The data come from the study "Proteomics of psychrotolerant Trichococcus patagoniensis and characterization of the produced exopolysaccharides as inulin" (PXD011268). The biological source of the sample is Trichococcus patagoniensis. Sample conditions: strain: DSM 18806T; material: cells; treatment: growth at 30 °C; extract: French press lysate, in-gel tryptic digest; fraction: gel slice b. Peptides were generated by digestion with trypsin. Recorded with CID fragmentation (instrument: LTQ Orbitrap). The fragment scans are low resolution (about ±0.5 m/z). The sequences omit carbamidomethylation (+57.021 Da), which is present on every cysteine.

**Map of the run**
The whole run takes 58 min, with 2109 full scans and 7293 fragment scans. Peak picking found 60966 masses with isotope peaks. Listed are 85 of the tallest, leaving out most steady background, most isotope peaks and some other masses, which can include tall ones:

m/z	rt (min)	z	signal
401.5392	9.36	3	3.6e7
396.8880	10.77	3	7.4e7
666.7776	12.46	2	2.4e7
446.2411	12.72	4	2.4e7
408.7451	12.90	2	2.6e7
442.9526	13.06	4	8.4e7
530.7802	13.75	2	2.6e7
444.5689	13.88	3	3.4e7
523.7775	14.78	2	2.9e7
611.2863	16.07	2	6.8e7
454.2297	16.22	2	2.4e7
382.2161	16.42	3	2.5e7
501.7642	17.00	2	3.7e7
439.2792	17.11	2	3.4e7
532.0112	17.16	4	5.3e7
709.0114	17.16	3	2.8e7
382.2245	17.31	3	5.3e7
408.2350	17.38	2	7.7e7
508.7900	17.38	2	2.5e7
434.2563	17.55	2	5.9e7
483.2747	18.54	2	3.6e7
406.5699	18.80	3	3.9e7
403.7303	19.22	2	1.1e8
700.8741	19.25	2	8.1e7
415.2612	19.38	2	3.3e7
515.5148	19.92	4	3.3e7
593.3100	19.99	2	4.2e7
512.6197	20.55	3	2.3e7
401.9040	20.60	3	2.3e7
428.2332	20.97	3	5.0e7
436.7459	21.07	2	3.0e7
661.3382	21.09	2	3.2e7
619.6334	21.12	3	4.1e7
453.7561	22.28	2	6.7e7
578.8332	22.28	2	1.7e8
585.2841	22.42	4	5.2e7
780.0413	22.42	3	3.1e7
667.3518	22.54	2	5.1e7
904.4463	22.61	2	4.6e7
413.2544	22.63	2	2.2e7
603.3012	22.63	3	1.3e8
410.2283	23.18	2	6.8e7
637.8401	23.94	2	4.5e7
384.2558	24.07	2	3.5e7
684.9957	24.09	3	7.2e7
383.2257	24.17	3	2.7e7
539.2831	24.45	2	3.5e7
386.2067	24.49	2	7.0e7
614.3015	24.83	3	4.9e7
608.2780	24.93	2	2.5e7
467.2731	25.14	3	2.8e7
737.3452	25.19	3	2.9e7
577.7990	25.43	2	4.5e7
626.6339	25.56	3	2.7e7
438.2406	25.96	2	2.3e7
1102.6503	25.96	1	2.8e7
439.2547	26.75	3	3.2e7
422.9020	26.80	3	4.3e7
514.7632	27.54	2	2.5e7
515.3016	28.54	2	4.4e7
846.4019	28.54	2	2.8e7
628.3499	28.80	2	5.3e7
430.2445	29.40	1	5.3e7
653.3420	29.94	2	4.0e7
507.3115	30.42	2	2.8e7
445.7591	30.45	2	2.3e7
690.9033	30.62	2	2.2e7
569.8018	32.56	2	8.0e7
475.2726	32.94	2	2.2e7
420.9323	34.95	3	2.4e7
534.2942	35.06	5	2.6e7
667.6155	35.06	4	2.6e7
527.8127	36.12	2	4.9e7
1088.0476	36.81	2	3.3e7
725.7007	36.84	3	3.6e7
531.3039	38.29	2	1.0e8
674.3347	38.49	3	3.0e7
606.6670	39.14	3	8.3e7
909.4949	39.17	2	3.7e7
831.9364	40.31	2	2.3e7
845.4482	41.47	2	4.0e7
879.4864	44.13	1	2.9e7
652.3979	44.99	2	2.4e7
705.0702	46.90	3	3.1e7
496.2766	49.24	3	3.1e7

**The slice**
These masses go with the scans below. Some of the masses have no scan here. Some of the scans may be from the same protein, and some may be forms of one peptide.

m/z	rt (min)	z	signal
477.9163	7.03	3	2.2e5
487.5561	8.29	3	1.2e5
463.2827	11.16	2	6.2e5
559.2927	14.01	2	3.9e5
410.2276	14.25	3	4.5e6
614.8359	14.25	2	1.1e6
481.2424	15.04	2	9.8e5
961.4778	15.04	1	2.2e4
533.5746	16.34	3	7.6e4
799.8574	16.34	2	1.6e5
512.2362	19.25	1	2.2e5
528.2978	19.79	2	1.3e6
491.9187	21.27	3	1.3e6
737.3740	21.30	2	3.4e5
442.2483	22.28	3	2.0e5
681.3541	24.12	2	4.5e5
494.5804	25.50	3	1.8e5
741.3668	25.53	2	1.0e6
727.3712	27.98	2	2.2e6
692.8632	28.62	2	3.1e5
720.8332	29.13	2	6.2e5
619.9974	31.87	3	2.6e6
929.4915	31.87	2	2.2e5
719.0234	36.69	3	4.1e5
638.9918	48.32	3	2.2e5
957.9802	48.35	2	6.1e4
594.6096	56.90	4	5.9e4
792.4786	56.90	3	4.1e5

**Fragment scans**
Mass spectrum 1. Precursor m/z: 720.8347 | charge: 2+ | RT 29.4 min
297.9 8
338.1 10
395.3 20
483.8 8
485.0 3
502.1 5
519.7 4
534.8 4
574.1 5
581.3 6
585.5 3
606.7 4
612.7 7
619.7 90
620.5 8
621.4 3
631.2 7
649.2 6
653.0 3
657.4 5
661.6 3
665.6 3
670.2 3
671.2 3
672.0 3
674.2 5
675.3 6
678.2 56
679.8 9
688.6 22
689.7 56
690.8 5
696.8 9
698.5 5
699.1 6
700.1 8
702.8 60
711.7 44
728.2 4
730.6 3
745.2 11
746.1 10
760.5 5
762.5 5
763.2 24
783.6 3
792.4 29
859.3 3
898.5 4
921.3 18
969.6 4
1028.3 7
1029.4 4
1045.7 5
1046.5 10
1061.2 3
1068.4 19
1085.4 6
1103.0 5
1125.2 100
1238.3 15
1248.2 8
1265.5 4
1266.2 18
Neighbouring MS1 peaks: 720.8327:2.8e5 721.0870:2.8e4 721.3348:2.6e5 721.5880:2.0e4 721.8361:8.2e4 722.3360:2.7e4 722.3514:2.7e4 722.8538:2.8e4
Putative peptide: TTIGM(+15.99)ENPWGYR [firm, 99%]
From: 23S rRNA m(5)U-1939 methyltransferase (C8U37_10689, A0A2T5IMB5)
Peak identities:
297.9 8 unassigned
338.1 10 y(2)
395.3 20 y(3)
483.8 8 unassigned
485.0 3 unassigned
502.1 5 b(5)-H2O
519.7 4 unassigned
534.8 4 y(8) 2+
574.1 5 unassigned
581.3 6 y(4)
585.5 3 unassigned
606.7 4 unassigned
612.7 7 unassigned
619.7 90 y(10) 2+
620.5 8 unassigned
621.4 3 unassigned
631.2 7 b(6)-H2O
649.2 6 b(6)
653.0 3 unassigned
657.4 5 unassigned
661.6 3 unassigned
665.6 3 unassigned
670.2 3 y(11) 2+
671.2 3 unassigned
672.0 3 unassigned
674.2 5 unassigned
675.3 6 unassigned
678.2 56 y(5)
679.8 9 unassigned
688.6 22 unassigned
689.7 56 unassigned
690.8 5 unassigned
696.8 9 unassigned
698.5 5 unassigned
699.1 6 unassigned
700.1 8 unassigned
702.8 60 unassigned
711.7 44 p-H2O 2+
728.2 4 unassigned
730.6 3 unassigned
745.2 11 b(7)-H2O
746.1 10 unassigned
760.5 5 unassigned
762.5 5 unassigned
763.2 24 b(7)
783.6 3 unassigned
792.4 29 y(6)
859.3 3 unassigned
898.5 4 unassigned
921.3 18 y(7)
969.6 4 unassigned
1028.3 7 b(9)-H2O
1029.4 4 unassigned
1045.7 5 unassigned
1046.5 10 b(9)
1061.2 3 unassigned
1068.4 19 y(8)
1085.4 6 b(10)-H2O
1103.0 5 unassigned
1125.2 100 y(9)
1238.3 15 y(10)
1248.2 8 unassigned
1265.5 4 unassigned
1266.2 18 b(11)

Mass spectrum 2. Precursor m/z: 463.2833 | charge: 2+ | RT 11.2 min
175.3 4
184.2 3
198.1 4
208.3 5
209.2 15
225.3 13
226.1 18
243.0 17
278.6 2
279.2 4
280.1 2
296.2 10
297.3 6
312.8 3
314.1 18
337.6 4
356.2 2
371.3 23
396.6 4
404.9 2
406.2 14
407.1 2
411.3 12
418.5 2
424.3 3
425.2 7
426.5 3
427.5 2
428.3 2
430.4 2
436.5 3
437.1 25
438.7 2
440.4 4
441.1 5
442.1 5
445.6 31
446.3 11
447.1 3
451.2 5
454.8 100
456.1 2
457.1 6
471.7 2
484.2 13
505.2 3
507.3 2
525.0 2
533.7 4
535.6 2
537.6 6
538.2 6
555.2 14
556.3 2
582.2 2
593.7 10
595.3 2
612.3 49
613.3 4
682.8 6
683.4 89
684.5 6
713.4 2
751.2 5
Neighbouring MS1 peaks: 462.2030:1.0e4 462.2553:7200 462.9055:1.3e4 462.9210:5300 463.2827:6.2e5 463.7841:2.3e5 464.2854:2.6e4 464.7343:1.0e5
Putative peptide: NKAQIPVR [firm, 99%]
From: 23S rRNA m(5)U-1939 methyltransferase (C8U37_10689, A0A2T5IMB5)
Peak identities:
175.3 4 unassigned
184.2 3 unassigned
198.1 4 unassigned
208.3 5 unassigned
209.2 15 unassigned
225.3 13 b(2)-H2O
226.1 18 b(2)-NH3
243.0 17 b(2)
278.6 2 unassigned
279.2 4 unassigned
280.1 2 unassigned
296.2 10 b(3)-H2O
297.3 6 unassigned
312.8 3 unassigned
314.1 18 b(3)
337.6 4 unassigned
356.2 2 unassigned
371.3 23 y(3)
396.6 4 unassigned
404.9 2 unassigned
406.2 14 y(7) 2+
407.1 2 unassigned
411.3 12 unassigned
418.5 2 unassigned
424.3 3 b(4)-H2O
425.2 7 b(4)-NH3
426.5 3 unassigned
427.5 2 unassigned
428.3 2 unassigned
430.4 2 unassigned
436.5 3 unassigned
437.1 25 unassigned
438.7 2 unassigned
440.4 4 unassigned
441.1 5 unassigned
442.1 5 b(4)
445.6 31 unassigned
446.3 11 unassigned
447.1 3 unassigned
451.2 5 unassigned
454.8 100 unassigned
456.1 2 unassigned
457.1 6 unassigned
471.7 2 unassigned
484.2 13 y(4)
505.2 3 unassigned
507.3 2 unassigned
525.0 2 unassigned
533.7 4 unassigned
535.6 2 unassigned
537.6 6 unassigned
538.2 6 b(5)-NH3
555.2 14 b(5)
556.3 2 b(5) iso1
582.2 2 unassigned
593.7 10 unassigned
595.3 2 unassigned
612.3 49 y(5)
613.3 4 y(5) iso1
682.8 6 unassigned
683.4 89 y(6)
684.5 6 y(6) iso1
713.4 2 unassigned
751.2 5 unassigned

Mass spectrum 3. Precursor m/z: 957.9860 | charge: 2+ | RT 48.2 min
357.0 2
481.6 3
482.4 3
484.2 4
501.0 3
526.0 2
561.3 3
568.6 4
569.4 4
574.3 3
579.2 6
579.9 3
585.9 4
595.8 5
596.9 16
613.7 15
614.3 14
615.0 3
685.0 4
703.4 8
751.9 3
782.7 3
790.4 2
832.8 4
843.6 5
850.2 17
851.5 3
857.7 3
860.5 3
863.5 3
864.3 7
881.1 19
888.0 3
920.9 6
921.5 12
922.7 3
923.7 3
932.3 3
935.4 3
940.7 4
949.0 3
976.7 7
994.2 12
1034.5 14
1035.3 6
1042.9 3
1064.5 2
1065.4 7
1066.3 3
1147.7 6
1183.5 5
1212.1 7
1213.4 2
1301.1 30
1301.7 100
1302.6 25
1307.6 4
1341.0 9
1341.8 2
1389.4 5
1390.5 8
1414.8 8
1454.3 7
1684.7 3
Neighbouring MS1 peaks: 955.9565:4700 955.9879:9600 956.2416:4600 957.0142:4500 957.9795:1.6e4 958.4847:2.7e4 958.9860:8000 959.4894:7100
Putative peptide: AADNEIPAVIAFELNDGR [firm, 99%]
From: Uncharacterized protein (UPF0371 family) (C8U37_1271, A0A2T5I9Z1)
Peak identities:
357.0 2 unassigned
481.6 3 unassigned
482.4 3 unassigned
484.2 4 b(5)-NH3
501.0 3 b(5)
526.0 2 unassigned
561.3 3 unassigned
568.6 4 unassigned
569.4 4 unassigned
574.3 3 y(5)
579.2 6 unassigned
579.9 3 unassigned
585.9 4 unassigned
595.8 5 unassigned
596.9 16 unassigned
613.7 15 unassigned
614.3 14 b(6)
615.0 3 unassigned
685.0 4 unassigned
703.4 8 y(6)
751.9 3 unassigned
782.7 3 unassigned
790.4 2 unassigned
832.8 4 unassigned
843.6 5 unassigned
850.2 17 y(7)
851.5 3 unassigned
857.7 3 unassigned
860.5 3 unassigned
863.5 3 b(9)-H2O
864.3 7 b(9)-NH3
881.1 19 unassigned
888.0 3 unassigned
920.9 6 unassigned
921.5 12 y(8)
922.7 3 y(8) iso1
923.7 3 unassigned
932.3 3 unassigned
935.4 3 unassigned
940.7 4 unassigned
949.0 3 p-H2O 2+
976.7 7 unassigned
994.2 12 b(10)
1034.5 14 y(9)
1035.3 6 y(9) iso1
1042.9 3 unassigned
1064.5 2 unassigned
1065.4 7 b(11)
1066.3 3 b(11) iso1
1147.7 6 unassigned
1183.5 5 unassigned
1212.1 7 unassigned
1213.4 2 unassigned
1301.1 30 unassigned
1301.7 100 y(12)
1302.6 25 y(12) iso1
1307.6 4 unassigned
1341.0 9 unassigned
1341.8 2 unassigned
1389.4 5 unassigned
1390.5 8 unassigned
1414.8 8 y(13)
1454.3 7 unassigned
1684.7 3 unassigned

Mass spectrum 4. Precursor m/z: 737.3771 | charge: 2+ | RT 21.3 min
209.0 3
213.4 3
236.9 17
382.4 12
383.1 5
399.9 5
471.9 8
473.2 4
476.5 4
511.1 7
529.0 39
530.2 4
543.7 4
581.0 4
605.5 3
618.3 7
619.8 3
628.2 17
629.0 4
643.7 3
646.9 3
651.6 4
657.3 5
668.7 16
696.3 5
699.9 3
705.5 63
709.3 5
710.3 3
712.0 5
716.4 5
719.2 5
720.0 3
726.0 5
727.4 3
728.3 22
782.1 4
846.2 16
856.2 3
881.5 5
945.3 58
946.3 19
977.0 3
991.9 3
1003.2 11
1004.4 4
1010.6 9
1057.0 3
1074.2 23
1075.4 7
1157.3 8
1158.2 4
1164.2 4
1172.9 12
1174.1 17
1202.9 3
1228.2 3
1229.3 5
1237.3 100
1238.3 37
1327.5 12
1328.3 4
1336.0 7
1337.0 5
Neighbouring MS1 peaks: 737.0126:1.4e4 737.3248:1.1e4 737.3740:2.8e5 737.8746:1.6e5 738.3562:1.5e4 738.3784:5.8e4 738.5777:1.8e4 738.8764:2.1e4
Putative peptide: HVYAM(+15.99)EVVPDAVK [firm, 99%]
From: 23S rRNA m(5)U-1939 methyltransferase (C8U37_10689, A0A2T5IMB5)
Peak identities:
209.0 3 a(2)
213.4 3 unassigned
236.9 17 b(2)
382.4 12 unassigned
383.1 5 unassigned
399.9 5 b(3)
471.9 8 unassigned
473.2 4 unassigned
476.5 4 unassigned
511.1 7 y(5)-H2O
529.0 39 y(5)
530.2 4 unassigned
543.7 4 unassigned
581.0 4 unassigned
605.5 3 unassigned
618.3 7 unassigned
619.8 3 unassigned
628.2 17 y(6)
629.0 4 unassigned
643.7 3 unassigned
646.9 3 unassigned
651.6 4 unassigned
657.3 5 unassigned
668.7 16 y(12) 2+
696.3 5 unassigned
699.9 3 unassigned
705.5 63 unassigned
709.3 5 y(7)-H2O
710.3 3 unassigned
712.0 5 unassigned
716.4 5 unassigned
719.2 5 unassigned
720.0 3 unassigned
726.0 5 unassigned
727.4 3 y(7)
728.3 22 p-H2O 2+
782.1 4 unassigned
846.2 16 b(7)
856.2 3 y(8)
881.5 5 unassigned
945.3 58 b(8)
946.3 19 b(8) iso1
977.0 3 unassigned
991.9 3 unassigned
1003.2 11 y(9)
1004.4 4 unassigned
1010.6 9 unassigned
1057.0 3 unassigned
1074.2 23 y(10)
1075.4 7 y(10) iso1
1157.3 8 b(10)
1158.2 4 b(10) iso1
1164.2 4 unassigned
1172.9 12 unassigned
1174.1 17 unassigned
1202.9 3 unassigned
1228.2 3 b(11)
1229.3 5 unassigned
1237.3 100 y(11)
1238.3 37 y(11) iso1
1327.5 12 b(12)
1328.3 4 unassigned
1336.0 7 unassigned
1337.0 5 unassigned

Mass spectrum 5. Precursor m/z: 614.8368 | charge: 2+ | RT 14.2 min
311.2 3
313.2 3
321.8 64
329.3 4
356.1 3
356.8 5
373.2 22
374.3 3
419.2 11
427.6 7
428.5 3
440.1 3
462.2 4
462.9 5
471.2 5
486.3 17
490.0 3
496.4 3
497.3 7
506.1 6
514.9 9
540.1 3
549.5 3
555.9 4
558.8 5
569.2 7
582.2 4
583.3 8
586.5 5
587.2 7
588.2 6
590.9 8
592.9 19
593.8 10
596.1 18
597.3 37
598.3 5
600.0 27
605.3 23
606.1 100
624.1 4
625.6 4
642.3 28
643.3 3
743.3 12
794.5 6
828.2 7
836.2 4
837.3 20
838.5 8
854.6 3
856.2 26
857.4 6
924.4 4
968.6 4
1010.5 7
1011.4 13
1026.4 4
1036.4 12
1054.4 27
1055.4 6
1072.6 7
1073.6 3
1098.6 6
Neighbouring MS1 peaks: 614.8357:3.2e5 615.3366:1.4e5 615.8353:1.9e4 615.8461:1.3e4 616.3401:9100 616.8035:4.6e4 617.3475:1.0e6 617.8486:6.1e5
Putative peptide: LSSSPDRIPTR [firm, 99%]
From: 23S rRNA m(5)U-1939 methyltransferase (C8U37_10689, A0A2T5IMB5)
Peak identities:
311.2 3 unassigned
313.2 3 unassigned
321.8 64 y(5) 2+
329.3 4 unassigned
356.1 3 y(3)-NH3
356.8 5 unassigned
373.2 22 y(3)
374.3 3 y(3) iso1
419.2 11 unassigned
427.6 7 unassigned
428.5 3 unassigned
440.1 3 unassigned
462.2 4 unassigned
462.9 5 unassigned
471.2 5 y(8) 2+
486.3 17 y(4)
490.0 3 unassigned
496.4 3 unassigned
497.3 7 unassigned
506.1 6 unassigned
514.9 9 y(9) 2+
540.1 3 unassigned
549.5 3 unassigned
555.9 4 unassigned
558.8 5 unassigned
569.2 7 b(6)-H2O
582.2 4 unassigned
583.3 8 unassigned
586.5 5 unassigned
587.2 7 b(6)
588.2 6 unassigned
590.9 8 unassigned
592.9 19 unassigned
593.8 10 unassigned
596.1 18 unassigned
597.3 37 unassigned
598.3 5 unassigned
600.0 27 unassigned
605.3 23 unassigned
606.1 100 p-H2O 2+
624.1 4 unassigned
625.6 4 unassigned
642.3 28 y(5)
643.3 3 y(5) iso1
743.3 12 b(7)
794.5 6 unassigned
828.2 7 unassigned
836.2 4 unassigned
837.3 20 y(7)-NH3
838.5 8 y(7)-NH3 iso1
854.6 3 unassigned
856.2 26 unassigned
857.4 6 unassigned
924.4 4 y(8)-NH3
968.6 4 unassigned
1010.5 7 y(9)-H2O
1011.4 13 y(9)-NH3
1026.4 4 a(10)
1036.4 12 b(10)-H2O
1054.4 27 b(10)
1055.4 6 b(10) iso1
1072.6 7 unassigned
1073.6 3 unassigned
1098.6 6 unassigned

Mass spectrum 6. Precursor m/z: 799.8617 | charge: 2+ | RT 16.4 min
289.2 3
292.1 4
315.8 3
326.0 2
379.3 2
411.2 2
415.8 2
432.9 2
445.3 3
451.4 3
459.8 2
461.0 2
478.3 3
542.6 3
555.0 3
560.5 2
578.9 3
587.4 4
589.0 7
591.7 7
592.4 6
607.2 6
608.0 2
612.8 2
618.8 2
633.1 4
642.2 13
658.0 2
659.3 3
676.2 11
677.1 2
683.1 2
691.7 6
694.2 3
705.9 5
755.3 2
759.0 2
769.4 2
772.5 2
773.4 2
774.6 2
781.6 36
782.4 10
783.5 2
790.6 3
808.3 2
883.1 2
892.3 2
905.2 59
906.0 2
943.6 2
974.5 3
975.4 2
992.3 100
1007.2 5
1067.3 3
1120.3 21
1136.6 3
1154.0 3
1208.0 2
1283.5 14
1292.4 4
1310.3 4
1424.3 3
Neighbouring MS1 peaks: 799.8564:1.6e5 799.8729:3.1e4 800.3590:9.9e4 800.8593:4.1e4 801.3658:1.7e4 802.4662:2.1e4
Putative peptide: ESVYQSPTDM(+15.99)GVNR [firm, 99%]
From: Uncharacterized protein (UPF0371 family) (C8U37_1271, A0A2T5I9Z1)
Peak identities:
289.2 3 y(2)
292.1 4 unassigned
315.8 3 b(3)
326.0 2 unassigned
379.3 2 unassigned
411.2 2 unassigned
415.8 2 unassigned
432.9 2 unassigned
445.3 3 unassigned
451.4 3 unassigned
459.8 2 unassigned
461.0 2 b(4)-H2O
478.3 3 unassigned
542.6 3 unassigned
555.0 3 unassigned
560.5 2 y(10) 2+
578.9 3 unassigned
587.4 4 unassigned
589.0 7 b(5)-H2O
591.7 7 unassigned
592.4 6 unassigned
607.2 6 b(5)
608.0 2 b(5) iso1
612.8 2 unassigned
618.8 2 unassigned
633.1 4 unassigned
642.2 13 y(11) 2+
658.0 2 unassigned
659.3 3 unassigned
676.2 11 b(6)-H2O
677.1 2 unassigned
683.1 2 unassigned
691.7 6 y(12) 2+
694.2 3 b(6)
705.9 5 unassigned
755.3 2 unassigned
759.0 2 unassigned
769.4 2 unassigned
772.5 2 unassigned
773.4 2 unassigned
774.6 2 unassigned
781.6 36 unassigned
782.4 10 unassigned
783.5 2 unassigned
790.6 3 unassigned
808.3 2 y(7)
883.1 2 unassigned
892.3 2 unassigned
905.2 59 y(8)
906.0 2 unassigned
943.6 2 unassigned
974.5 3 unassigned
975.4 2 unassigned
992.3 100 y(9)
1007.2 5 b(9)
1067.3 3 unassigned
1120.3 21 y(10)
1136.6 3 unassigned
1154.0 3 unassigned
1208.0 2 unassigned
1283.5 14 y(11)
1292.4 4 b(12)-H2O
1310.3 4 b(12)
1424.3 3 b(13)

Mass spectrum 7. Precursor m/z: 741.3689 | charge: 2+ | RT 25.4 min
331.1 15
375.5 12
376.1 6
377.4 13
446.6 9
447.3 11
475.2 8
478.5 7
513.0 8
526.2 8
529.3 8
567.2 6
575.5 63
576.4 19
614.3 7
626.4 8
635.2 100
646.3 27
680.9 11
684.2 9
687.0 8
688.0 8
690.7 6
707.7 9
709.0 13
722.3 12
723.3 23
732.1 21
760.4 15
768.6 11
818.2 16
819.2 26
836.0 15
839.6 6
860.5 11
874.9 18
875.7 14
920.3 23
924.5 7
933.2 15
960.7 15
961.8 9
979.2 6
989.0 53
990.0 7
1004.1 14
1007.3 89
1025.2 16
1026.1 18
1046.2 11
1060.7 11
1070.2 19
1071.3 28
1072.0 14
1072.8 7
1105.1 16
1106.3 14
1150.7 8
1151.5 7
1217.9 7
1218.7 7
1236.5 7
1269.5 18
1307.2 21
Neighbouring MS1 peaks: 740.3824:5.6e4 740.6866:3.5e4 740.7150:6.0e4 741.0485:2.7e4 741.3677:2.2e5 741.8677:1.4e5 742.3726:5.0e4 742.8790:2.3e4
Putative peptide: IVYVSCNPATMAR [firm, 99%]
From: 23S rRNA m(5)U-1939 methyltransferase (C8U37_10689, A0A2T5IMB5)
Peak identities:
331.1 15 unassigned
375.5 12 unassigned
376.1 6 b(3)
377.4 13 unassigned
446.6 9 unassigned
447.3 11 a(4)
475.2 8 b(4)
478.5 7 unassigned
513.0 8 unassigned
526.2 8 unassigned
529.3 8 unassigned
567.2 6 unassigned
575.5 63 unassigned
576.4 19 unassigned
614.3 7 unassigned
626.4 8 unassigned
635.2 100 y(11) 2+
646.3 27 y(6)
680.9 11 unassigned
684.2 9 unassigned
687.0 8 unassigned
688.0 8 unassigned
690.7 6 unassigned
707.7 9 unassigned
709.0 13 unassigned
722.3 12 b(6)
723.3 23 unassigned
732.1 21 p-H2O 2+
760.4 15 y(7)
768.6 11 unassigned
818.2 16 b(7)-H2O
819.2 26 b(7)-NH3
836.0 15 unassigned
839.6 6 unassigned
860.5 11 unassigned
874.9 18 unassigned
875.7 14 unassigned
920.3 23 y(8)
924.5 7 unassigned
933.2 15 b(8)
960.7 15 unassigned
961.8 9 unassigned
979.2 6 unassigned
989.0 53 unassigned
990.0 7 unassigned
1004.1 14 unassigned
1007.3 89 y(9)
1025.2 16 unassigned
1026.1 18 unassigned
1046.2 11 unassigned
1060.7 11 unassigned
1070.2 19 unassigned
1071.3 28 unassigned
1072.0 14 unassigned
1072.8 7 unassigned
1105.1 16 unassigned
1106.3 14 y(10)
1150.7 8 unassigned
1151.5 7 unassigned
1217.9 7 unassigned
1218.7 7 unassigned
1236.5 7 b(11)
1269.5 18 y(11)
1307.2 21 unassigned

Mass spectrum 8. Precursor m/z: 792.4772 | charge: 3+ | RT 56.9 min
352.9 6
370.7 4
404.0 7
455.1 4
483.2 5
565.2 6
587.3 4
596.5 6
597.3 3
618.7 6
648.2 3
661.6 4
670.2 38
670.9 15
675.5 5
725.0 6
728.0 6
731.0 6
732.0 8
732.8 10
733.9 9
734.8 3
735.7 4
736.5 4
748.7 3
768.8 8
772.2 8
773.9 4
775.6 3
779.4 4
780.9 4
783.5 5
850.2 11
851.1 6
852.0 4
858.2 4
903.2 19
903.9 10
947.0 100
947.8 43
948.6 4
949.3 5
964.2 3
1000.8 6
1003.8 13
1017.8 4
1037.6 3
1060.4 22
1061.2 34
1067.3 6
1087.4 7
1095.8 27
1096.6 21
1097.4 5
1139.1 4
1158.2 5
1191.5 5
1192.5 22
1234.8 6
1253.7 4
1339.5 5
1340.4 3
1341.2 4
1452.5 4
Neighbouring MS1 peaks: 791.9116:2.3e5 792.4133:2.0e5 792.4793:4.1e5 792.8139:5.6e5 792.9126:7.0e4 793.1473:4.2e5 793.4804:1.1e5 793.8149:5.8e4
Putative peptide: ALANISDDILLLSPVILEPIKK [good, 90%]
From: Uncharacterized protein (UPF0371 family) (C8U37_1271, A0A2T5I9Z1)
Peak identities:
352.9 6 unassigned
370.7 4 unassigned
404.0 7 unassigned
455.1 4 unassigned
483.2 5 b(5)
565.2 6 unassigned
587.3 4 unassigned
596.5 6 unassigned
597.3 3 unassigned
618.7 6 unassigned
648.2 3 unassigned
661.6 4 unassigned
670.2 38 b(13) 2+
670.9 15 unassigned
675.5 5 y(12) 2+
725.0 6 unassigned
728.0 6 unassigned
731.0 6 unassigned
732.0 8 y(13) 2+
732.8 10 unassigned
733.9 9 unassigned
734.8 3 unassigned
735.7 4 unassigned
736.5 4 unassigned
748.7 3 unassigned
768.8 8 b(15) 2+ or y(21) 3+
772.2 8 unassigned
773.9 4 unassigned
775.6 3 unassigned
779.4 4 unassigned
780.9 4 unassigned
783.5 5 unassigned
850.2 11 unassigned
851.1 6 unassigned
852.0 4 unassigned
858.2 4 unassigned
903.2 19 unassigned
903.9 10 y(16) 2+
947.0 100 y(17) 2+
947.8 43 unassigned
948.6 4 unassigned
949.3 5 unassigned
964.2 3 unassigned
1000.8 6 unassigned
1003.8 13 y(18) 2+
1017.8 4 unassigned
1037.6 3 unassigned
1060.4 22 y(19) 2+
1061.2 34 unassigned
1067.3 6 unassigned
1087.4 7 unassigned
1095.8 27 unassigned
1096.6 21 unassigned
1097.4 5 unassigned
1139.1 4 unassigned
1158.2 5 unassigned
1191.5 5 unassigned
1192.5 22 unassigned
1234.8 6 unassigned
1253.7 4 unassigned
1339.5 5 unassigned
1340.4 3 unassigned
1341.2 4 unassigned
1452.5 4 unassigned

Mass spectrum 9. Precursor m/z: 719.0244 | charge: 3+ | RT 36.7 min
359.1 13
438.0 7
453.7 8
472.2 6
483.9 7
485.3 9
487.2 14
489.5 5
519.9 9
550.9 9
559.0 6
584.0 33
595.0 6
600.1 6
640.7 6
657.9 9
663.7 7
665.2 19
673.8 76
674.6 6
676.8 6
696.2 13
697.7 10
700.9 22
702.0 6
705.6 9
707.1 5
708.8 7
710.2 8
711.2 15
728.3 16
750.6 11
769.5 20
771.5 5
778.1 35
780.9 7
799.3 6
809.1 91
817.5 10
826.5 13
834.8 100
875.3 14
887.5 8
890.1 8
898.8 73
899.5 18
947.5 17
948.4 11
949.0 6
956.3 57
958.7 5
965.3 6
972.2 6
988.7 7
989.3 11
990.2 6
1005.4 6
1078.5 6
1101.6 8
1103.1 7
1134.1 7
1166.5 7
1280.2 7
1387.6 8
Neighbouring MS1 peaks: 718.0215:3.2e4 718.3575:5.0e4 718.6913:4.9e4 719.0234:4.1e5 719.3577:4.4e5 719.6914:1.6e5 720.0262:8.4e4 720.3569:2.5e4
Putative peptide: TNTHELIPMENFQIQDPK [firm, 99%]
From: 23S rRNA m(5)U-1939 methyltransferase (C8U37_10689, A0A2T5IMB5)
Peak identities:
359.1 13 y(3)
438.0 7 unassigned
453.7 8 b(8) 2+
472.2 6 unassigned
483.9 7 unassigned
485.3 9 unassigned
487.2 14 y(4)
489.5 5 unassigned
519.9 9 unassigned
550.9 9 y(9)-H2O 2+
559.0 6 unassigned
584.0 33 b(10) 2+
595.0 6 unassigned
600.1 6 y(5)
640.7 6 b(11) 2+
657.9 9 unassigned
663.7 7 unassigned
665.2 19 y(11)-NH3 2+ or y(11)-H2O 2+
673.8 76 y(11) 2+
674.6 6 unassigned
676.8 6 unassigned
696.2 13 b(6)
697.7 10 unassigned
700.9 22 unassigned
702.0 6 unassigned
705.6 9 unassigned
707.1 5 unassigned
708.8 7 unassigned
710.2 8 y(6)-H2O
711.2 15 y(6)-NH3
728.3 16 y(6)
750.6 11 unassigned
769.5 20 b(13)-H2O 2+
771.5 5 unassigned
778.1 35 b(13) 2+
780.9 7 unassigned
799.3 6 unassigned
809.1 91 b(7)
817.5 10 unassigned
826.5 13 unassigned
834.8 100 b(14) 2+
875.3 14 y(7)
887.5 8 unassigned
890.1 8 unassigned
898.8 73 b(15) 2+
899.5 18 unassigned
947.5 17 b(16)-H2O 2+
948.4 11 unassigned
949.0 6 unassigned
956.3 57 b(16) 2+
958.7 5 unassigned
965.3 6 unassigned
972.2 6 unassigned
988.7 7 unassigned
989.3 11 y(8)
990.2 6 y(8) iso1
1005.4 6 unassigned
1078.5 6 unassigned
1101.6 8 unassigned
1103.1 7 unassigned
1134.1 7 unassigned
1166.5 7 b(10)
1280.2 7 unassigned
1387.6 8 unassigned

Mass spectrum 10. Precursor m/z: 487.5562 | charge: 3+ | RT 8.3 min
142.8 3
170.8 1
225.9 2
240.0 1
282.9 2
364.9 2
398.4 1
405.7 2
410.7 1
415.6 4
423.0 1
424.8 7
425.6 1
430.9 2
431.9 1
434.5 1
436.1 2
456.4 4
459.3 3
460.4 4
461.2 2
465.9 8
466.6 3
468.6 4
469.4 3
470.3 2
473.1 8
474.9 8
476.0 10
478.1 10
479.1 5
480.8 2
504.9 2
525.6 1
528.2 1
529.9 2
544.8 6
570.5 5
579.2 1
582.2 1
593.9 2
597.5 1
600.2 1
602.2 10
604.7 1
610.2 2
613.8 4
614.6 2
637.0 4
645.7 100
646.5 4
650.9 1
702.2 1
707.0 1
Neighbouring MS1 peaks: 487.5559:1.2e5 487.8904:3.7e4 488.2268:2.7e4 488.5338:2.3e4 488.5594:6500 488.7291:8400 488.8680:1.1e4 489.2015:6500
Putative peptide: GLSDEETRNHM(+15.99)R [firm, 99%]
From: Uncharacterized protein (UPF0371 family) (C8U37_1271, A0A2T5I9Z1)
Peak identities:
142.8 3 unassigned
170.8 1 unassigned
225.9 2 unassigned
240.0 1 unassigned
282.9 2 unassigned
364.9 2 unassigned
398.4 1 unassigned
405.7 2 unassigned
410.7 1 unassigned
415.6 4 unassigned
423.0 1 unassigned
424.8 7 unassigned
425.6 1 unassigned
430.9 2 unassigned
431.9 1 unassigned
434.5 1 unassigned
436.1 2 unassigned
456.4 4 unassigned
459.3 3 y(3)
460.4 4 unassigned
461.2 2 unassigned
465.9 8 unassigned
466.6 3 unassigned
468.6 4 unassigned
469.4 3 unassigned
470.3 2 unassigned
473.1 8 unassigned
474.9 8 unassigned
476.0 10 unassigned
478.1 10 unassigned
479.1 5 unassigned
480.8 2 unassigned
504.9 2 unassigned
525.6 1 unassigned
528.2 1 unassigned
529.9 2 unassigned
544.8 6 y(8) 2+
570.5 5 b(10) 2+
579.2 1 unassigned
582.2 1 unassigned
593.9 2 unassigned
597.5 1 unassigned
600.2 1 unassigned
602.2 10 y(9) 2+
604.7 1 unassigned
610.2 2 unassigned
613.8 4 unassigned
614.6 2 unassigned
637.0 4 unassigned
645.7 100 y(10) 2+
646.5 4 unassigned
650.9 1 unassigned
702.2 1 unassigned
707.0 1 unassigned

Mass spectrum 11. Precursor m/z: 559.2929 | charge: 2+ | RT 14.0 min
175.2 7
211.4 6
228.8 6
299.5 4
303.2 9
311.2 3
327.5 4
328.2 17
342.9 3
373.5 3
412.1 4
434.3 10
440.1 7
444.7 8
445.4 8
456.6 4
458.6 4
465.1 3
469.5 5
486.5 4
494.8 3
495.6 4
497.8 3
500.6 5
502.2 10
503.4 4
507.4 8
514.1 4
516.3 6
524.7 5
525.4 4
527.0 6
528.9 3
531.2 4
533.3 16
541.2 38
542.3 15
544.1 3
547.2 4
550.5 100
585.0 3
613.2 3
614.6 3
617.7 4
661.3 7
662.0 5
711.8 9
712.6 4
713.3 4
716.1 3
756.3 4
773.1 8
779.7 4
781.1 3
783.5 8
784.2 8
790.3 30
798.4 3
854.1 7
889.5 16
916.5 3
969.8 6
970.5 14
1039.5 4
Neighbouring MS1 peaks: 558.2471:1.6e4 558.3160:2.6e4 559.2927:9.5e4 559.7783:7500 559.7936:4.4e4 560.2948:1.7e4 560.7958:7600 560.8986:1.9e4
Putative peptide: NNVEQVMKR [firm, 99%]
From: 23S rRNA m(5)U-1939 methyltransferase (C8U37_10689, A0A2T5IMB5)
Peak identities:
175.2 7 y(1)
211.4 6 unassigned
228.8 6 unassigned
299.5 4 unassigned
303.2 9 y(2)
311.2 3 b(3)-NH3
327.5 4 unassigned
328.2 17 b(3)
342.9 3 unassigned
373.5 3 unassigned
412.1 4 unassigned
434.3 10 y(3)
440.1 7 b(4)-NH3
444.7 8 unassigned
445.4 8 y(7) 2+
456.6 4 unassigned
458.6 4 unassigned
465.1 3 unassigned
469.5 5 unassigned
486.5 4 unassigned
494.8 3 unassigned
495.6 4 unassigned
497.8 3 unassigned
500.6 5 unassigned
502.2 10 y(8) 2+
503.4 4 unassigned
507.4 8 unassigned
514.1 4 unassigned
516.3 6 y(4)-NH3
524.7 5 unassigned
525.4 4 unassigned
527.0 6 unassigned
528.9 3 unassigned
531.2 4 unassigned
533.3 16 y(4)
541.2 38 unassigned
542.3 15 unassigned
544.1 3 unassigned
547.2 4 unassigned
550.5 100 p-H2O 2+
585.0 3 unassigned
613.2 3 unassigned
614.6 3 unassigned
617.7 4 unassigned
661.3 7 y(5)
662.0 5 unassigned
711.8 9 unassigned
712.6 4 unassigned
713.3 4 unassigned
716.1 3 unassigned
756.3 4 unassigned
773.1 8 unassigned
779.7 4 unassigned
781.1 3 unassigned
783.5 8 unassigned
784.2 8 unassigned
790.3 30 y(6)
798.4 3 b(7)-NH3
854.1 7 unassigned
889.5 16 y(7)
916.5 3 unassigned
969.8 6 unassigned
970.5 14 unassigned
1039.5 4 unassigned

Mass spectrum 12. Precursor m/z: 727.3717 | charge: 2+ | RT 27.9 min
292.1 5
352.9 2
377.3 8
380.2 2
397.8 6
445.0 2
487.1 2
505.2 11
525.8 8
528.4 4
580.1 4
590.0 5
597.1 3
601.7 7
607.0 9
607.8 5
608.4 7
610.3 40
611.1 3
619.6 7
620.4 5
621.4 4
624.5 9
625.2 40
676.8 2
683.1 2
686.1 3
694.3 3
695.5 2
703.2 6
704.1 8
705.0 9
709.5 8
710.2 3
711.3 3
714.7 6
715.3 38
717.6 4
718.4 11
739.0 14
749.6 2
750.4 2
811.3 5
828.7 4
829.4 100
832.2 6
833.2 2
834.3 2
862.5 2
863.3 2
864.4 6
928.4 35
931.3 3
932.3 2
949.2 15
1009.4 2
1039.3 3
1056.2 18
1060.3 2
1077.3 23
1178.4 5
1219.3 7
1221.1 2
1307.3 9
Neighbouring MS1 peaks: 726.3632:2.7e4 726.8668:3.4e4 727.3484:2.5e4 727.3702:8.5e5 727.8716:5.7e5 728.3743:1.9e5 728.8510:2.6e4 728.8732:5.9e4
Putative peptide: SFYQVNPIQTEK [firm, 99%]
From: 23S rRNA m(5)U-1939 methyltransferase (C8U37_10689, A0A2T5IMB5)
Peak identities:
292.1 5 unassigned
352.9 2 unassigned
377.3 8 unassigned
380.2 2 b(3)-H2O
397.8 6 b(3)
445.0 2 unassigned
487.1 2 y(4)-H2O
505.2 11 y(4)
525.8 8 unassigned
528.4 4 unassigned
580.1 4 unassigned
590.0 5 unassigned
597.1 3 a(5)
601.7 7 unassigned
607.0 9 b(5)-H2O
607.8 5 b(5)-H2O iso1
608.4 7 unassigned
610.3 40 y(10) 2+
611.1 3 unassigned
619.6 7 unassigned
620.4 5 unassigned
621.4 4 unassigned
624.5 9 unassigned
625.2 40 b(5)
676.8 2 unassigned
683.1 2 unassigned
686.1 3 unassigned
694.3 3 unassigned
695.5 2 unassigned
703.2 6 unassigned
704.1 8 unassigned
705.0 9 unassigned
709.5 8 unassigned
710.2 3 unassigned
711.3 3 unassigned
714.7 6 unassigned
715.3 38 y(6)
717.6 4 unassigned
718.4 11 p-H2O 2+
739.0 14 b(6)
749.6 2 unassigned
750.4 2 unassigned
811.3 5 y(7)-H2O
828.7 4 unassigned
829.4 100 y(7)
832.2 6 unassigned
833.2 2 unassigned
834.3 2 unassigned
862.5 2 unassigned
863.3 2 unassigned
864.4 6 unassigned
928.4 35 y(8)
931.3 3 b(8)-H2O
932.3 2 unassigned
949.2 15 b(8)
1009.4 2 unassigned
1039.3 3 y(9)-NH3
1056.2 18 y(9)
1060.3 2 b(9)-NH3
1077.3 23 b(9)
1178.4 5 b(10)
1219.3 7 y(10)
1221.1 2 unassigned
1307.3 9 b(11)

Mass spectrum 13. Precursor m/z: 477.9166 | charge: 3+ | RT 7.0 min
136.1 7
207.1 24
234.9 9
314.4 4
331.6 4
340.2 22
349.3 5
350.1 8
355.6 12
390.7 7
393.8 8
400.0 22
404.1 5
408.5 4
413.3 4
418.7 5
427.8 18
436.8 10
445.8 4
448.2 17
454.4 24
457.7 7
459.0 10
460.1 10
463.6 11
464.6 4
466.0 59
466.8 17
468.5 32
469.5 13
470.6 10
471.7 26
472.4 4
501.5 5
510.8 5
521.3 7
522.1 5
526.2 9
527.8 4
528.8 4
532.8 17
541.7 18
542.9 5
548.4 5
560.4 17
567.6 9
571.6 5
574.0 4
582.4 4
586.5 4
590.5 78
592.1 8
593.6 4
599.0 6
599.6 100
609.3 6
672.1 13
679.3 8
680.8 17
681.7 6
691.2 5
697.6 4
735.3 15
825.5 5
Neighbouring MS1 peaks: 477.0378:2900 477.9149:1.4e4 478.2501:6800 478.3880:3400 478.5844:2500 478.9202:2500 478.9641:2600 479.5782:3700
Putative peptide: AYDEKKHTGNIR [firm, 99%]
From: 23S rRNA m(5)U-1939 methyltransferase (C8U37_10689, A0A2T5IMB5)
Peak identities:
136.1 7 imm(Y)
207.1 24 a(2)
234.9 9 b(2)
314.4 4 unassigned
331.6 4 unassigned
340.2 22 y(6)-H2O 2+
349.3 5 y(6) 2+
350.1 8 b(3)
355.6 12 unassigned
390.7 7 unassigned
393.8 8 unassigned
400.0 22 y(10) 3+
404.1 5 unassigned
408.5 4 unassigned
413.3 4 y(7) 2+
418.7 5 unassigned
427.8 18 b(7)-H2O 2+
436.8 10 b(7) 2+
445.8 4 unassigned
448.2 17 unassigned
454.4 24 y(11) 3+
457.7 7 unassigned
459.0 10 unassigned
460.1 10 unassigned
463.6 11 unassigned
464.6 4 unassigned
466.0 59 unassigned
466.8 17 unassigned
468.5 32 y(8)-H2O 2+
469.5 13 unassigned
470.6 10 unassigned
471.7 26 unassigned
472.4 4 unassigned
501.5 5 unassigned
510.8 5 unassigned
521.3 7 unassigned
522.1 5 unassigned
526.2 9 unassigned
527.8 4 unassigned
528.8 4 unassigned
532.8 17 y(9)-H2O 2+
541.7 18 y(9) 2+
542.9 5 unassigned
548.4 5 unassigned
560.4 17 y(5)
567.6 9 unassigned
571.6 5 unassigned
574.0 4 unassigned
582.4 4 unassigned
586.5 4 unassigned
590.5 78 y(10)-H2O 2+
592.1 8 unassigned
593.6 4 unassigned
599.0 6 unassigned
599.6 100 y(10) 2+
609.3 6 unassigned
672.1 13 unassigned
679.3 8 unassigned
680.8 17 y(11) 2+
681.7 6 unassigned
691.2 5 unassigned
697.6 4 unassigned
735.3 15 b(6)
825.5 5 y(7)

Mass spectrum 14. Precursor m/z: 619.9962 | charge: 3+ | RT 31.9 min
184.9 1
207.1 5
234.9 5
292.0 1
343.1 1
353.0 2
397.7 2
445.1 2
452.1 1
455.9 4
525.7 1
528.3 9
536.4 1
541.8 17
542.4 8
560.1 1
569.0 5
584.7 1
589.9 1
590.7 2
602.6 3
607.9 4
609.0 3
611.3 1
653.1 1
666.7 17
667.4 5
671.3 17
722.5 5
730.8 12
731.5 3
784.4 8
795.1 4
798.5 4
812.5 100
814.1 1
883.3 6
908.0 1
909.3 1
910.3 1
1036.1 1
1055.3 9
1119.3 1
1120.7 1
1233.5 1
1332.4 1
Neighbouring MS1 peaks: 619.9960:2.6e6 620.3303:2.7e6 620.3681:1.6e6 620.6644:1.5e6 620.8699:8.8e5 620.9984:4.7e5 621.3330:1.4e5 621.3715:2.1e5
Putative peptide: SFYQVNPIQTEKLYK [good, 90%]
From: 23S rRNA m(5)U-1939 methyltransferase (C8U37_10689, A0A2T5IMB5)
Peak identities:
184.9 1 unassigned
207.1 5 a(2)
234.9 5 b(2)
292.0 1 unassigned
343.1 1 unassigned
353.0 2 unassigned
397.7 2 unassigned
445.1 2 unassigned
452.1 1 unassigned
455.9 4 unassigned
525.7 1 unassigned
528.3 9 unassigned
536.4 1 unassigned
541.8 17 unassigned
542.4 8 unassigned
560.1 1 unassigned
569.0 5 unassigned
584.7 1 unassigned
589.9 1 unassigned
590.7 2 unassigned
602.6 3 unassigned
607.9 4 unassigned
609.0 3 unassigned
611.3 1 unassigned
653.1 1 unassigned
666.7 17 y(11) 2+
667.4 5 unassigned
671.3 17 unassigned
722.5 5 unassigned
730.8 12 y(12) 2+
731.5 3 unassigned
784.4 8 unassigned
795.1 4 unassigned
798.5 4 unassigned
812.5 100 y(13) 2+
814.1 1 unassigned
883.3 6 unassigned
908.0 1 unassigned
909.3 1 unassigned
910.3 1 unassigned
1036.1 1 unassigned
1055.3 9 unassigned
1119.3 1 unassigned
1120.7 1 unassigned
1233.5 1 unassigned
1332.4 1 unassigned

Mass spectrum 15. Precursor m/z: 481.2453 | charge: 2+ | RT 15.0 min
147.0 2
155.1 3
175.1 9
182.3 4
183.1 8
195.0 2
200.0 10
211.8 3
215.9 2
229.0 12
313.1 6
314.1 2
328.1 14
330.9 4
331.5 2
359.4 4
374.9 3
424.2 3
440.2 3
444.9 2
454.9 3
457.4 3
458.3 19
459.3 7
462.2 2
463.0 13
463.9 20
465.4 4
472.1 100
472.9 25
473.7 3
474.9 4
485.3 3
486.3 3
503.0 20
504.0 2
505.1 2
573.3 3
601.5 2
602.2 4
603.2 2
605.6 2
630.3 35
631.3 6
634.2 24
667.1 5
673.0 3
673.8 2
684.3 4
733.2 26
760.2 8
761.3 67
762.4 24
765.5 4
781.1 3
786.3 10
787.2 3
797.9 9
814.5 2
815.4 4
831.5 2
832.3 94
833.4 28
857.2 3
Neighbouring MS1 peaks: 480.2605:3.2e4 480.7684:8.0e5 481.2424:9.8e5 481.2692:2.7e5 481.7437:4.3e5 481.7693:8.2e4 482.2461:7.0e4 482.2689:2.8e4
Relative to scan 11, this peptide measures about 156.10 Da lighter. Recurring here: scan 11's b(3). Moved by the same mass: that scan's y(2) to 147.0 (y(1) here), y(6) to 634.2 (y(5) here), y(7) to 733.2 (y(6) here).
Putative peptide: NNVEQVMK [firm, 98%]
From: 23S rRNA m(5)U-1939 methyltransferase (C8U37_10689, A0A2T5IMB5)
Peak identities:
147.0 2 y(1)
155.1 3 unassigned
175.1 9 unassigned
182.3 4 unassigned
183.1 8 unassigned
195.0 2 unassigned
200.0 10 unassigned
211.8 3 unassigned
215.9 2 unassigned
229.0 12 b(2)
313.1 6 unassigned
314.1 2 unassigned
328.1 14 b(3)
330.9 4 unassigned
331.5 2 unassigned
359.4 4 unassigned
374.9 3 unassigned
424.2 3 unassigned
440.2 3 b(4)-NH3
444.9 2 unassigned
454.9 3 unassigned
457.4 3 unassigned
458.3 19 unassigned
459.3 7 unassigned
462.2 2 unassigned
463.0 13 unassigned
463.9 20 unassigned
465.4 4 unassigned
472.1 100 p-H2O 2+
472.9 25 unassigned
473.7 3 unassigned
474.9 4 unassigned
485.3 3 unassigned
486.3 3 unassigned
503.0 20 unassigned
504.0 2 unassigned
505.1 2 unassigned
573.3 3 unassigned
601.5 2 unassigned
602.2 4 unassigned
603.2 2 unassigned
605.6 2 unassigned
630.3 35 unassigned
631.3 6 unassigned
634.2 24 y(5)
667.1 5 b(6)-NH3
673.0 3 unassigned
673.8 2 unassigned
684.3 4 b(6)
733.2 26 y(6)
760.2 8 unassigned
761.3 67 unassigned
762.4 24 unassigned
765.5 4 unassigned
781.1 3 unassigned
786.3 10 unassigned
787.2 3 unassigned
797.9 9 unassigned
814.5 2 unassigned
815.4 4 b(7)
831.5 2 unassigned
832.3 94 unassigned
833.4 28 unassigned
857.2 3 unassigned

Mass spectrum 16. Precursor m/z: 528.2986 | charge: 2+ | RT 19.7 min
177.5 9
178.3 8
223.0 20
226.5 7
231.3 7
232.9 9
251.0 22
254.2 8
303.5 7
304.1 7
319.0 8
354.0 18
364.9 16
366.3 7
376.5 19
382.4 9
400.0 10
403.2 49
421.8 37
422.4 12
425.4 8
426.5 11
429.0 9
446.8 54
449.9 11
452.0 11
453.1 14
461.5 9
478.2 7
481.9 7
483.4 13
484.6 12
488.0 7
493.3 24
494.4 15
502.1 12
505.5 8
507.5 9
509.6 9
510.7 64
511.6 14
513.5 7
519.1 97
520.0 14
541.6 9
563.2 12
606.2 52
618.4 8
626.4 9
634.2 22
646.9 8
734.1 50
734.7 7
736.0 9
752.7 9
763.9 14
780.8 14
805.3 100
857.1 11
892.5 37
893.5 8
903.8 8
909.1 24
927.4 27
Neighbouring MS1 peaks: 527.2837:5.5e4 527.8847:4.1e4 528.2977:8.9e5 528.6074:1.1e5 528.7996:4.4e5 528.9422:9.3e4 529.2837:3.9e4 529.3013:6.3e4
Putative peptide: YSAQLAFKK [firm, 99%]
From: 23S rRNA m(5)U-1939 methyltransferase (C8U37_10689, A0A2T5IMB5)
Peak identities:
177.5 9 unassigned
178.3 8 unassigned
223.0 20 a(2)
226.5 7 unassigned
231.3 7 unassigned
232.9 9 b(2)-H2O
251.0 22 b(2)
254.2 8 unassigned
303.5 7 y(5) 2+
304.1 7 b(3)-H2O
319.0 8 unassigned
354.0 18 unassigned
364.9 16 unassigned
366.3 7 unassigned
376.5 19 unassigned
382.4 9 unassigned
400.0 10 unassigned
403.2 49 y(7) 2+
421.8 37 unassigned
422.4 12 unassigned
425.4 8 unassigned
426.5 11 unassigned
429.0 9 unassigned
446.8 54 y(8) 2+
449.9 11 b(4)
452.0 11 unassigned
453.1 14 unassigned
461.5 9 unassigned
478.2 7 unassigned
481.9 7 unassigned
483.4 13 unassigned
484.6 12 unassigned
488.0 7 unassigned
493.3 24 y(4)
494.4 15 unassigned
502.1 12 unassigned
505.5 8 unassigned
507.5 9 unassigned
509.6 9 unassigned
510.7 64 unassigned
511.6 14 unassigned
513.5 7 unassigned
519.1 97 p-H2O 2+
520.0 14 unassigned
541.6 9 unassigned
563.2 12 b(5)
606.2 52 y(5)
618.4 8 unassigned
626.4 9 unassigned
634.2 22 b(6)
646.9 8 unassigned
734.1 50 y(6)
734.7 7 unassigned
736.0 9 unassigned
752.7 9 unassigned
763.9 14 unassigned
780.8 14 unassigned
805.3 100 y(7)
857.1 11 unassigned
892.5 37 y(8)
893.5 8 y(8) iso1
903.8 8 unassigned
909.1 24 unassigned
927.4 27 unassigned

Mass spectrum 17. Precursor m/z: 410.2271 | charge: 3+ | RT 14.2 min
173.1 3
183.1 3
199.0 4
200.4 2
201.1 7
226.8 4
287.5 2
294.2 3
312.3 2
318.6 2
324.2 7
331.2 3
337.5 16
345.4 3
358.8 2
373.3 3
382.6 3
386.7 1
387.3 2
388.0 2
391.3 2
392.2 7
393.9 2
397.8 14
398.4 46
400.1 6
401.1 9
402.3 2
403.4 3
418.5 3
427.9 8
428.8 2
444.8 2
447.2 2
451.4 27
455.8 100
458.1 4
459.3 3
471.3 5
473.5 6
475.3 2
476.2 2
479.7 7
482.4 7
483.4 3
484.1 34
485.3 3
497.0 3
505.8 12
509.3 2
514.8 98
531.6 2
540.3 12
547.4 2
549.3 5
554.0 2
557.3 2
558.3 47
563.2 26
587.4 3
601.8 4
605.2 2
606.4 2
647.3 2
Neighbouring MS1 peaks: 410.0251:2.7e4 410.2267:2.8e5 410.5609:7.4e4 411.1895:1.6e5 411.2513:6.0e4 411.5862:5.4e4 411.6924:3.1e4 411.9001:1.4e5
The same neutral mass as scan 5, in a different charge state and at about the same time. Shared peaks include scan 5's b(6), y(3) and y(9) 2+.
Putative peptide: LSSSPDRIPTR [firm, 98%]
From: 23S rRNA m(5)U-1939 methyltransferase (C8U37_10689, A0A2T5IMB5)
Peak identities:
173.1 3 unassigned
183.1 3 unassigned
199.0 4 unassigned
200.4 2 unassigned
201.1 7 b(2)
226.8 4 unassigned
287.5 2 unassigned
294.2 3 unassigned
312.3 2 unassigned
318.6 2 unassigned
324.2 7 unassigned
331.2 3 unassigned
337.5 16 unassigned
345.4 3 unassigned
358.8 2 unassigned
373.3 3 y(3)
382.6 3 unassigned
386.7 1 unassigned
387.3 2 unassigned
388.0 2 unassigned
391.3 2 unassigned
392.2 7 unassigned
393.9 2 unassigned
397.8 14 unassigned
398.4 46 unassigned
400.1 6 unassigned
401.1 9 unassigned
402.3 2 unassigned
403.4 3 unassigned
418.5 3 unassigned
427.9 8 unassigned
428.8 2 unassigned
444.8 2 unassigned
447.2 2 unassigned
451.4 27 unassigned
455.8 100 unassigned
458.1 4 unassigned
459.3 3 unassigned
471.3 5 unassigned
473.5 6 unassigned
475.3 2 unassigned
476.2 2 unassigned
479.7 7 unassigned
482.4 7 unassigned
483.4 3 unassigned
484.1 34 unassigned
485.3 3 unassigned
497.0 3 unassigned
505.8 12 y(9)-H2O 2+
509.3 2 unassigned
514.8 98 y(9) 2+
531.6 2 unassigned
540.3 12 unassigned
547.4 2 unassigned
549.3 5 unassigned
554.0 2 unassigned
557.3 2 unassigned
558.3 47 y(10) 2+
563.2 26 unassigned
587.4 3 b(6)
601.8 4 unassigned
605.2 2 unassigned
606.4 2 unassigned
647.3 2 unassigned

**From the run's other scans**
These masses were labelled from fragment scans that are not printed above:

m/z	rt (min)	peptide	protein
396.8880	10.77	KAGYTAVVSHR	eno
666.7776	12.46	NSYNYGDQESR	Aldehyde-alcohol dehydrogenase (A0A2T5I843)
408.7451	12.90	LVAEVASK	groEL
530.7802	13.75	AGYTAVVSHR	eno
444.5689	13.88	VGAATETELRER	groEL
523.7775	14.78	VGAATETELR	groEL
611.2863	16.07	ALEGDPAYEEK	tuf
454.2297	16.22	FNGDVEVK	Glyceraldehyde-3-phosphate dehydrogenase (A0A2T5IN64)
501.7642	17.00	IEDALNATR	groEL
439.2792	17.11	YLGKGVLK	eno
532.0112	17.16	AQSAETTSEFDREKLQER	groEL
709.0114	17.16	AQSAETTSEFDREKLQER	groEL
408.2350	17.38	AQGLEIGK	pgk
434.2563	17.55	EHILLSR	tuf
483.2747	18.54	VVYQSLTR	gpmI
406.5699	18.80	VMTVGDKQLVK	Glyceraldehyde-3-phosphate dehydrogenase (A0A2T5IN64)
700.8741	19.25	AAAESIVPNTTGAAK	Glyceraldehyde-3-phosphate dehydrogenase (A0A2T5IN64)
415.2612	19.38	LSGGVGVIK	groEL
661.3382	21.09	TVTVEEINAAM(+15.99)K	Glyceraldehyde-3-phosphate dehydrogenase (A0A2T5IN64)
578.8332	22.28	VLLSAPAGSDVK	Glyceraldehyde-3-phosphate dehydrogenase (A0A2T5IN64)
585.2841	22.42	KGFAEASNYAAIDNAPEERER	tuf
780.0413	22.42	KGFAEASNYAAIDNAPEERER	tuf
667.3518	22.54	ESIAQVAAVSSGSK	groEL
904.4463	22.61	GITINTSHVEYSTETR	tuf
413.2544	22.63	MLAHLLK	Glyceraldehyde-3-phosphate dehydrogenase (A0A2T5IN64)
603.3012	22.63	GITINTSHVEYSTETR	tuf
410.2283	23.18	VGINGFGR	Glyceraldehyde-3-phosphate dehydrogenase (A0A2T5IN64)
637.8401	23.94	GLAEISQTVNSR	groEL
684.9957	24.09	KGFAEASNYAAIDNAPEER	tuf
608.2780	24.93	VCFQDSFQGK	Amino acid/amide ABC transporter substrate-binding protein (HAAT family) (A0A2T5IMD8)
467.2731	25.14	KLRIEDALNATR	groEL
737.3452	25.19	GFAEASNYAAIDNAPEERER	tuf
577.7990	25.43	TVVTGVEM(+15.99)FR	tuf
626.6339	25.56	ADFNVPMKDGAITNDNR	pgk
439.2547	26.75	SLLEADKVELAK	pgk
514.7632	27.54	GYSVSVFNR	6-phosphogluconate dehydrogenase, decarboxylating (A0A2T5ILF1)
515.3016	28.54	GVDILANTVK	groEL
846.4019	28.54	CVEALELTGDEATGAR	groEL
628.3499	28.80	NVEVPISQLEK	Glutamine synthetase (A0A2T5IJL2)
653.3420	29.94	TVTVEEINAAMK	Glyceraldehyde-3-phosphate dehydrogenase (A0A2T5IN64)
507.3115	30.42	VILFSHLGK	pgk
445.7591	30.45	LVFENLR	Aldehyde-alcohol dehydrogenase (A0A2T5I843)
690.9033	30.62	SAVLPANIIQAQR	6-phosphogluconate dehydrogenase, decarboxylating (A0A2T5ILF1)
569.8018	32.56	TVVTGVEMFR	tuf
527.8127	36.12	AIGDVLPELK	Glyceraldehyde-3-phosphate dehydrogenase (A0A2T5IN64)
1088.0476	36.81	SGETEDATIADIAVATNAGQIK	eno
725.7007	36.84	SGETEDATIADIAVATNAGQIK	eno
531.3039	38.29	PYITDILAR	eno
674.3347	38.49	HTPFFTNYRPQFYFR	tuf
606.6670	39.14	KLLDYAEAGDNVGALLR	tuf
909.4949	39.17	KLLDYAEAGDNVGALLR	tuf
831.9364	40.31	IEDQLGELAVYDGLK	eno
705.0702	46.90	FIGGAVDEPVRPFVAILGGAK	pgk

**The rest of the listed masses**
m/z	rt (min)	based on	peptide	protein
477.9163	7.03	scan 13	AYDEKKHTGNIR	23S rRNA m(5)U-1939 methyltransferase (A0A2T5IMB5)
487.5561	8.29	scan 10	GLSDEETRNHM(+15.99)R	Uncharacterized protein (UPF0371 family) (A0A2T5I9Z1)
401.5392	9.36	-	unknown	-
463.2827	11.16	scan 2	NKAQIPVR	23S rRNA m(5)U-1939 methyltransferase (A0A2T5IMB5)
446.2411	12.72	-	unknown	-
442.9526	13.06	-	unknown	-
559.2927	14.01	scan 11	NNVEQVMKR	23S rRNA m(5)U-1939 methyltransferase (A0A2T5IMB5)
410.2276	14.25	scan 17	LSSSPDRIPTR	23S rRNA m(5)U-1939 methyltransferase (A0A2T5IMB5)
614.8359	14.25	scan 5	LSSSPDRIPTR	23S rRNA m(5)U-1939 methyltransferase (A0A2T5IMB5)
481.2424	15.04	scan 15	NNVEQVMK	23S rRNA m(5)U-1939 methyltransferase (A0A2T5IMB5)
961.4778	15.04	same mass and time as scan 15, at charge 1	NNVEQVMK	23S rRNA m(5)U-1939 methyltransferase (A0A2T5IMB5)
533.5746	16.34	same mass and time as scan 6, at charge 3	ESVYQSPTDM(+15.99)GVNR	Uncharacterized protein (UPF0371 family) (A0A2T5I9Z1)
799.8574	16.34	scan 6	ESVYQSPTDM(+15.99)GVNR	Uncharacterized protein (UPF0371 family) (A0A2T5I9Z1)
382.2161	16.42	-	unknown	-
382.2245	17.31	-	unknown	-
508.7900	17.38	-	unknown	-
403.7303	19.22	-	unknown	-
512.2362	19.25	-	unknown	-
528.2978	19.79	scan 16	YSAQLAFKK	23S rRNA m(5)U-1939 methyltransferase (A0A2T5IMB5)
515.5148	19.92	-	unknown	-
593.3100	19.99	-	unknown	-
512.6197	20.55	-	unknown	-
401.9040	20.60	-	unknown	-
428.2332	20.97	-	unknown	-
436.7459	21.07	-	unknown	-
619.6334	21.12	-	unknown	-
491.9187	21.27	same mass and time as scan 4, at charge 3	HVYAM(+15.99)EVVPDAVK	23S rRNA m(5)U-1939 methyltransferase (A0A2T5IMB5)
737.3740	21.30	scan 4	HVYAM(+15.99)EVVPDAVK	23S rRNA m(5)U-1939 methyltransferase (A0A2T5IMB5)
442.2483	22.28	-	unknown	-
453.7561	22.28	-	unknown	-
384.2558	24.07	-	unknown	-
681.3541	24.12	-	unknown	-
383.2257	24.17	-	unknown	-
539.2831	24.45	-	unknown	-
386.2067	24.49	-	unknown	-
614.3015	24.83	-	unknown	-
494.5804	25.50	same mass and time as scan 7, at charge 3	IVYVSCNPATMAR	23S rRNA m(5)U-1939 methyltransferase (A0A2T5IMB5)
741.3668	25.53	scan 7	IVYVSCNPATMAR	23S rRNA m(5)U-1939 methyltransferase (A0A2T5IMB5)
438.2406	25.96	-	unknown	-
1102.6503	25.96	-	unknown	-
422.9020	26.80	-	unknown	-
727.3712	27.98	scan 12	SFYQVNPIQTEK	23S rRNA m(5)U-1939 methyltransferase (A0A2T5IMB5)
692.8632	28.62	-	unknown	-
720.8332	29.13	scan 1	TTIGM(+15.99)ENPWGYR	23S rRNA m(5)U-1939 methyltransferase (A0A2T5IMB5)
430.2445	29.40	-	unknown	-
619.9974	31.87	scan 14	SFYQVNPIQTEKLYK	23S rRNA m(5)U-1939 methyltransferase (A0A2T5IMB5)
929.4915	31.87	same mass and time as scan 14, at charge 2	SFYQVNPIQTEKLYK	23S rRNA m(5)U-1939 methyltransferase (A0A2T5IMB5)
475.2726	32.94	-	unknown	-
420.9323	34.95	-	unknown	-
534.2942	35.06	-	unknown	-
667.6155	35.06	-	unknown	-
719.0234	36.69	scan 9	TNTHELIPMENFQIQDPK	23S rRNA m(5)U-1939 methyltransferase (A0A2T5IMB5)
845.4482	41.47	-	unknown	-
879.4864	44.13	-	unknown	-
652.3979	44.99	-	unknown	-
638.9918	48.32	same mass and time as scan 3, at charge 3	AADNEIPAVIAFELNDGR	Uncharacterized protein (UPF0371 family) (A0A2T5I9Z1)
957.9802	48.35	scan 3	AADNEIPAVIAFELNDGR	Uncharacterized protein (UPF0371 family) (A0A2T5I9Z1)
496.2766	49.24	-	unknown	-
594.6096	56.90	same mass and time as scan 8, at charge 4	ALANISDDILLLSPVILEPIKK	Uncharacterized protein (UPF0371 family) (A0A2T5I9Z1)
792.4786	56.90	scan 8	ALANISDDILLLSPVILEPIKK	Uncharacterized protein (UPF0371 family) (A0A2T5I9Z1)

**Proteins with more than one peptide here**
- Scans 1, 2, 4, 5, 7, 9, 11, 12, 13, 14, 15, 16 and 17: 12 peptides of 23S rRNA m(5)U-1939 methyltransferase (C8U37_10689, A0A2T5IMB5). These scans cover residues 69-79, 96-113, 124-143, 156-173, 192-203, 288-302, 336-348 and 411-423 of its 460 residues.
- Scans 3, 6, 8 and 10: 4 peptides of Uncharacterized protein (UPF0371 family) (C8U37_1271, A0A2T5I9Z1). These scans cover residues 272-285, 318-329, 359-376 and 399-420 of its 502 residues.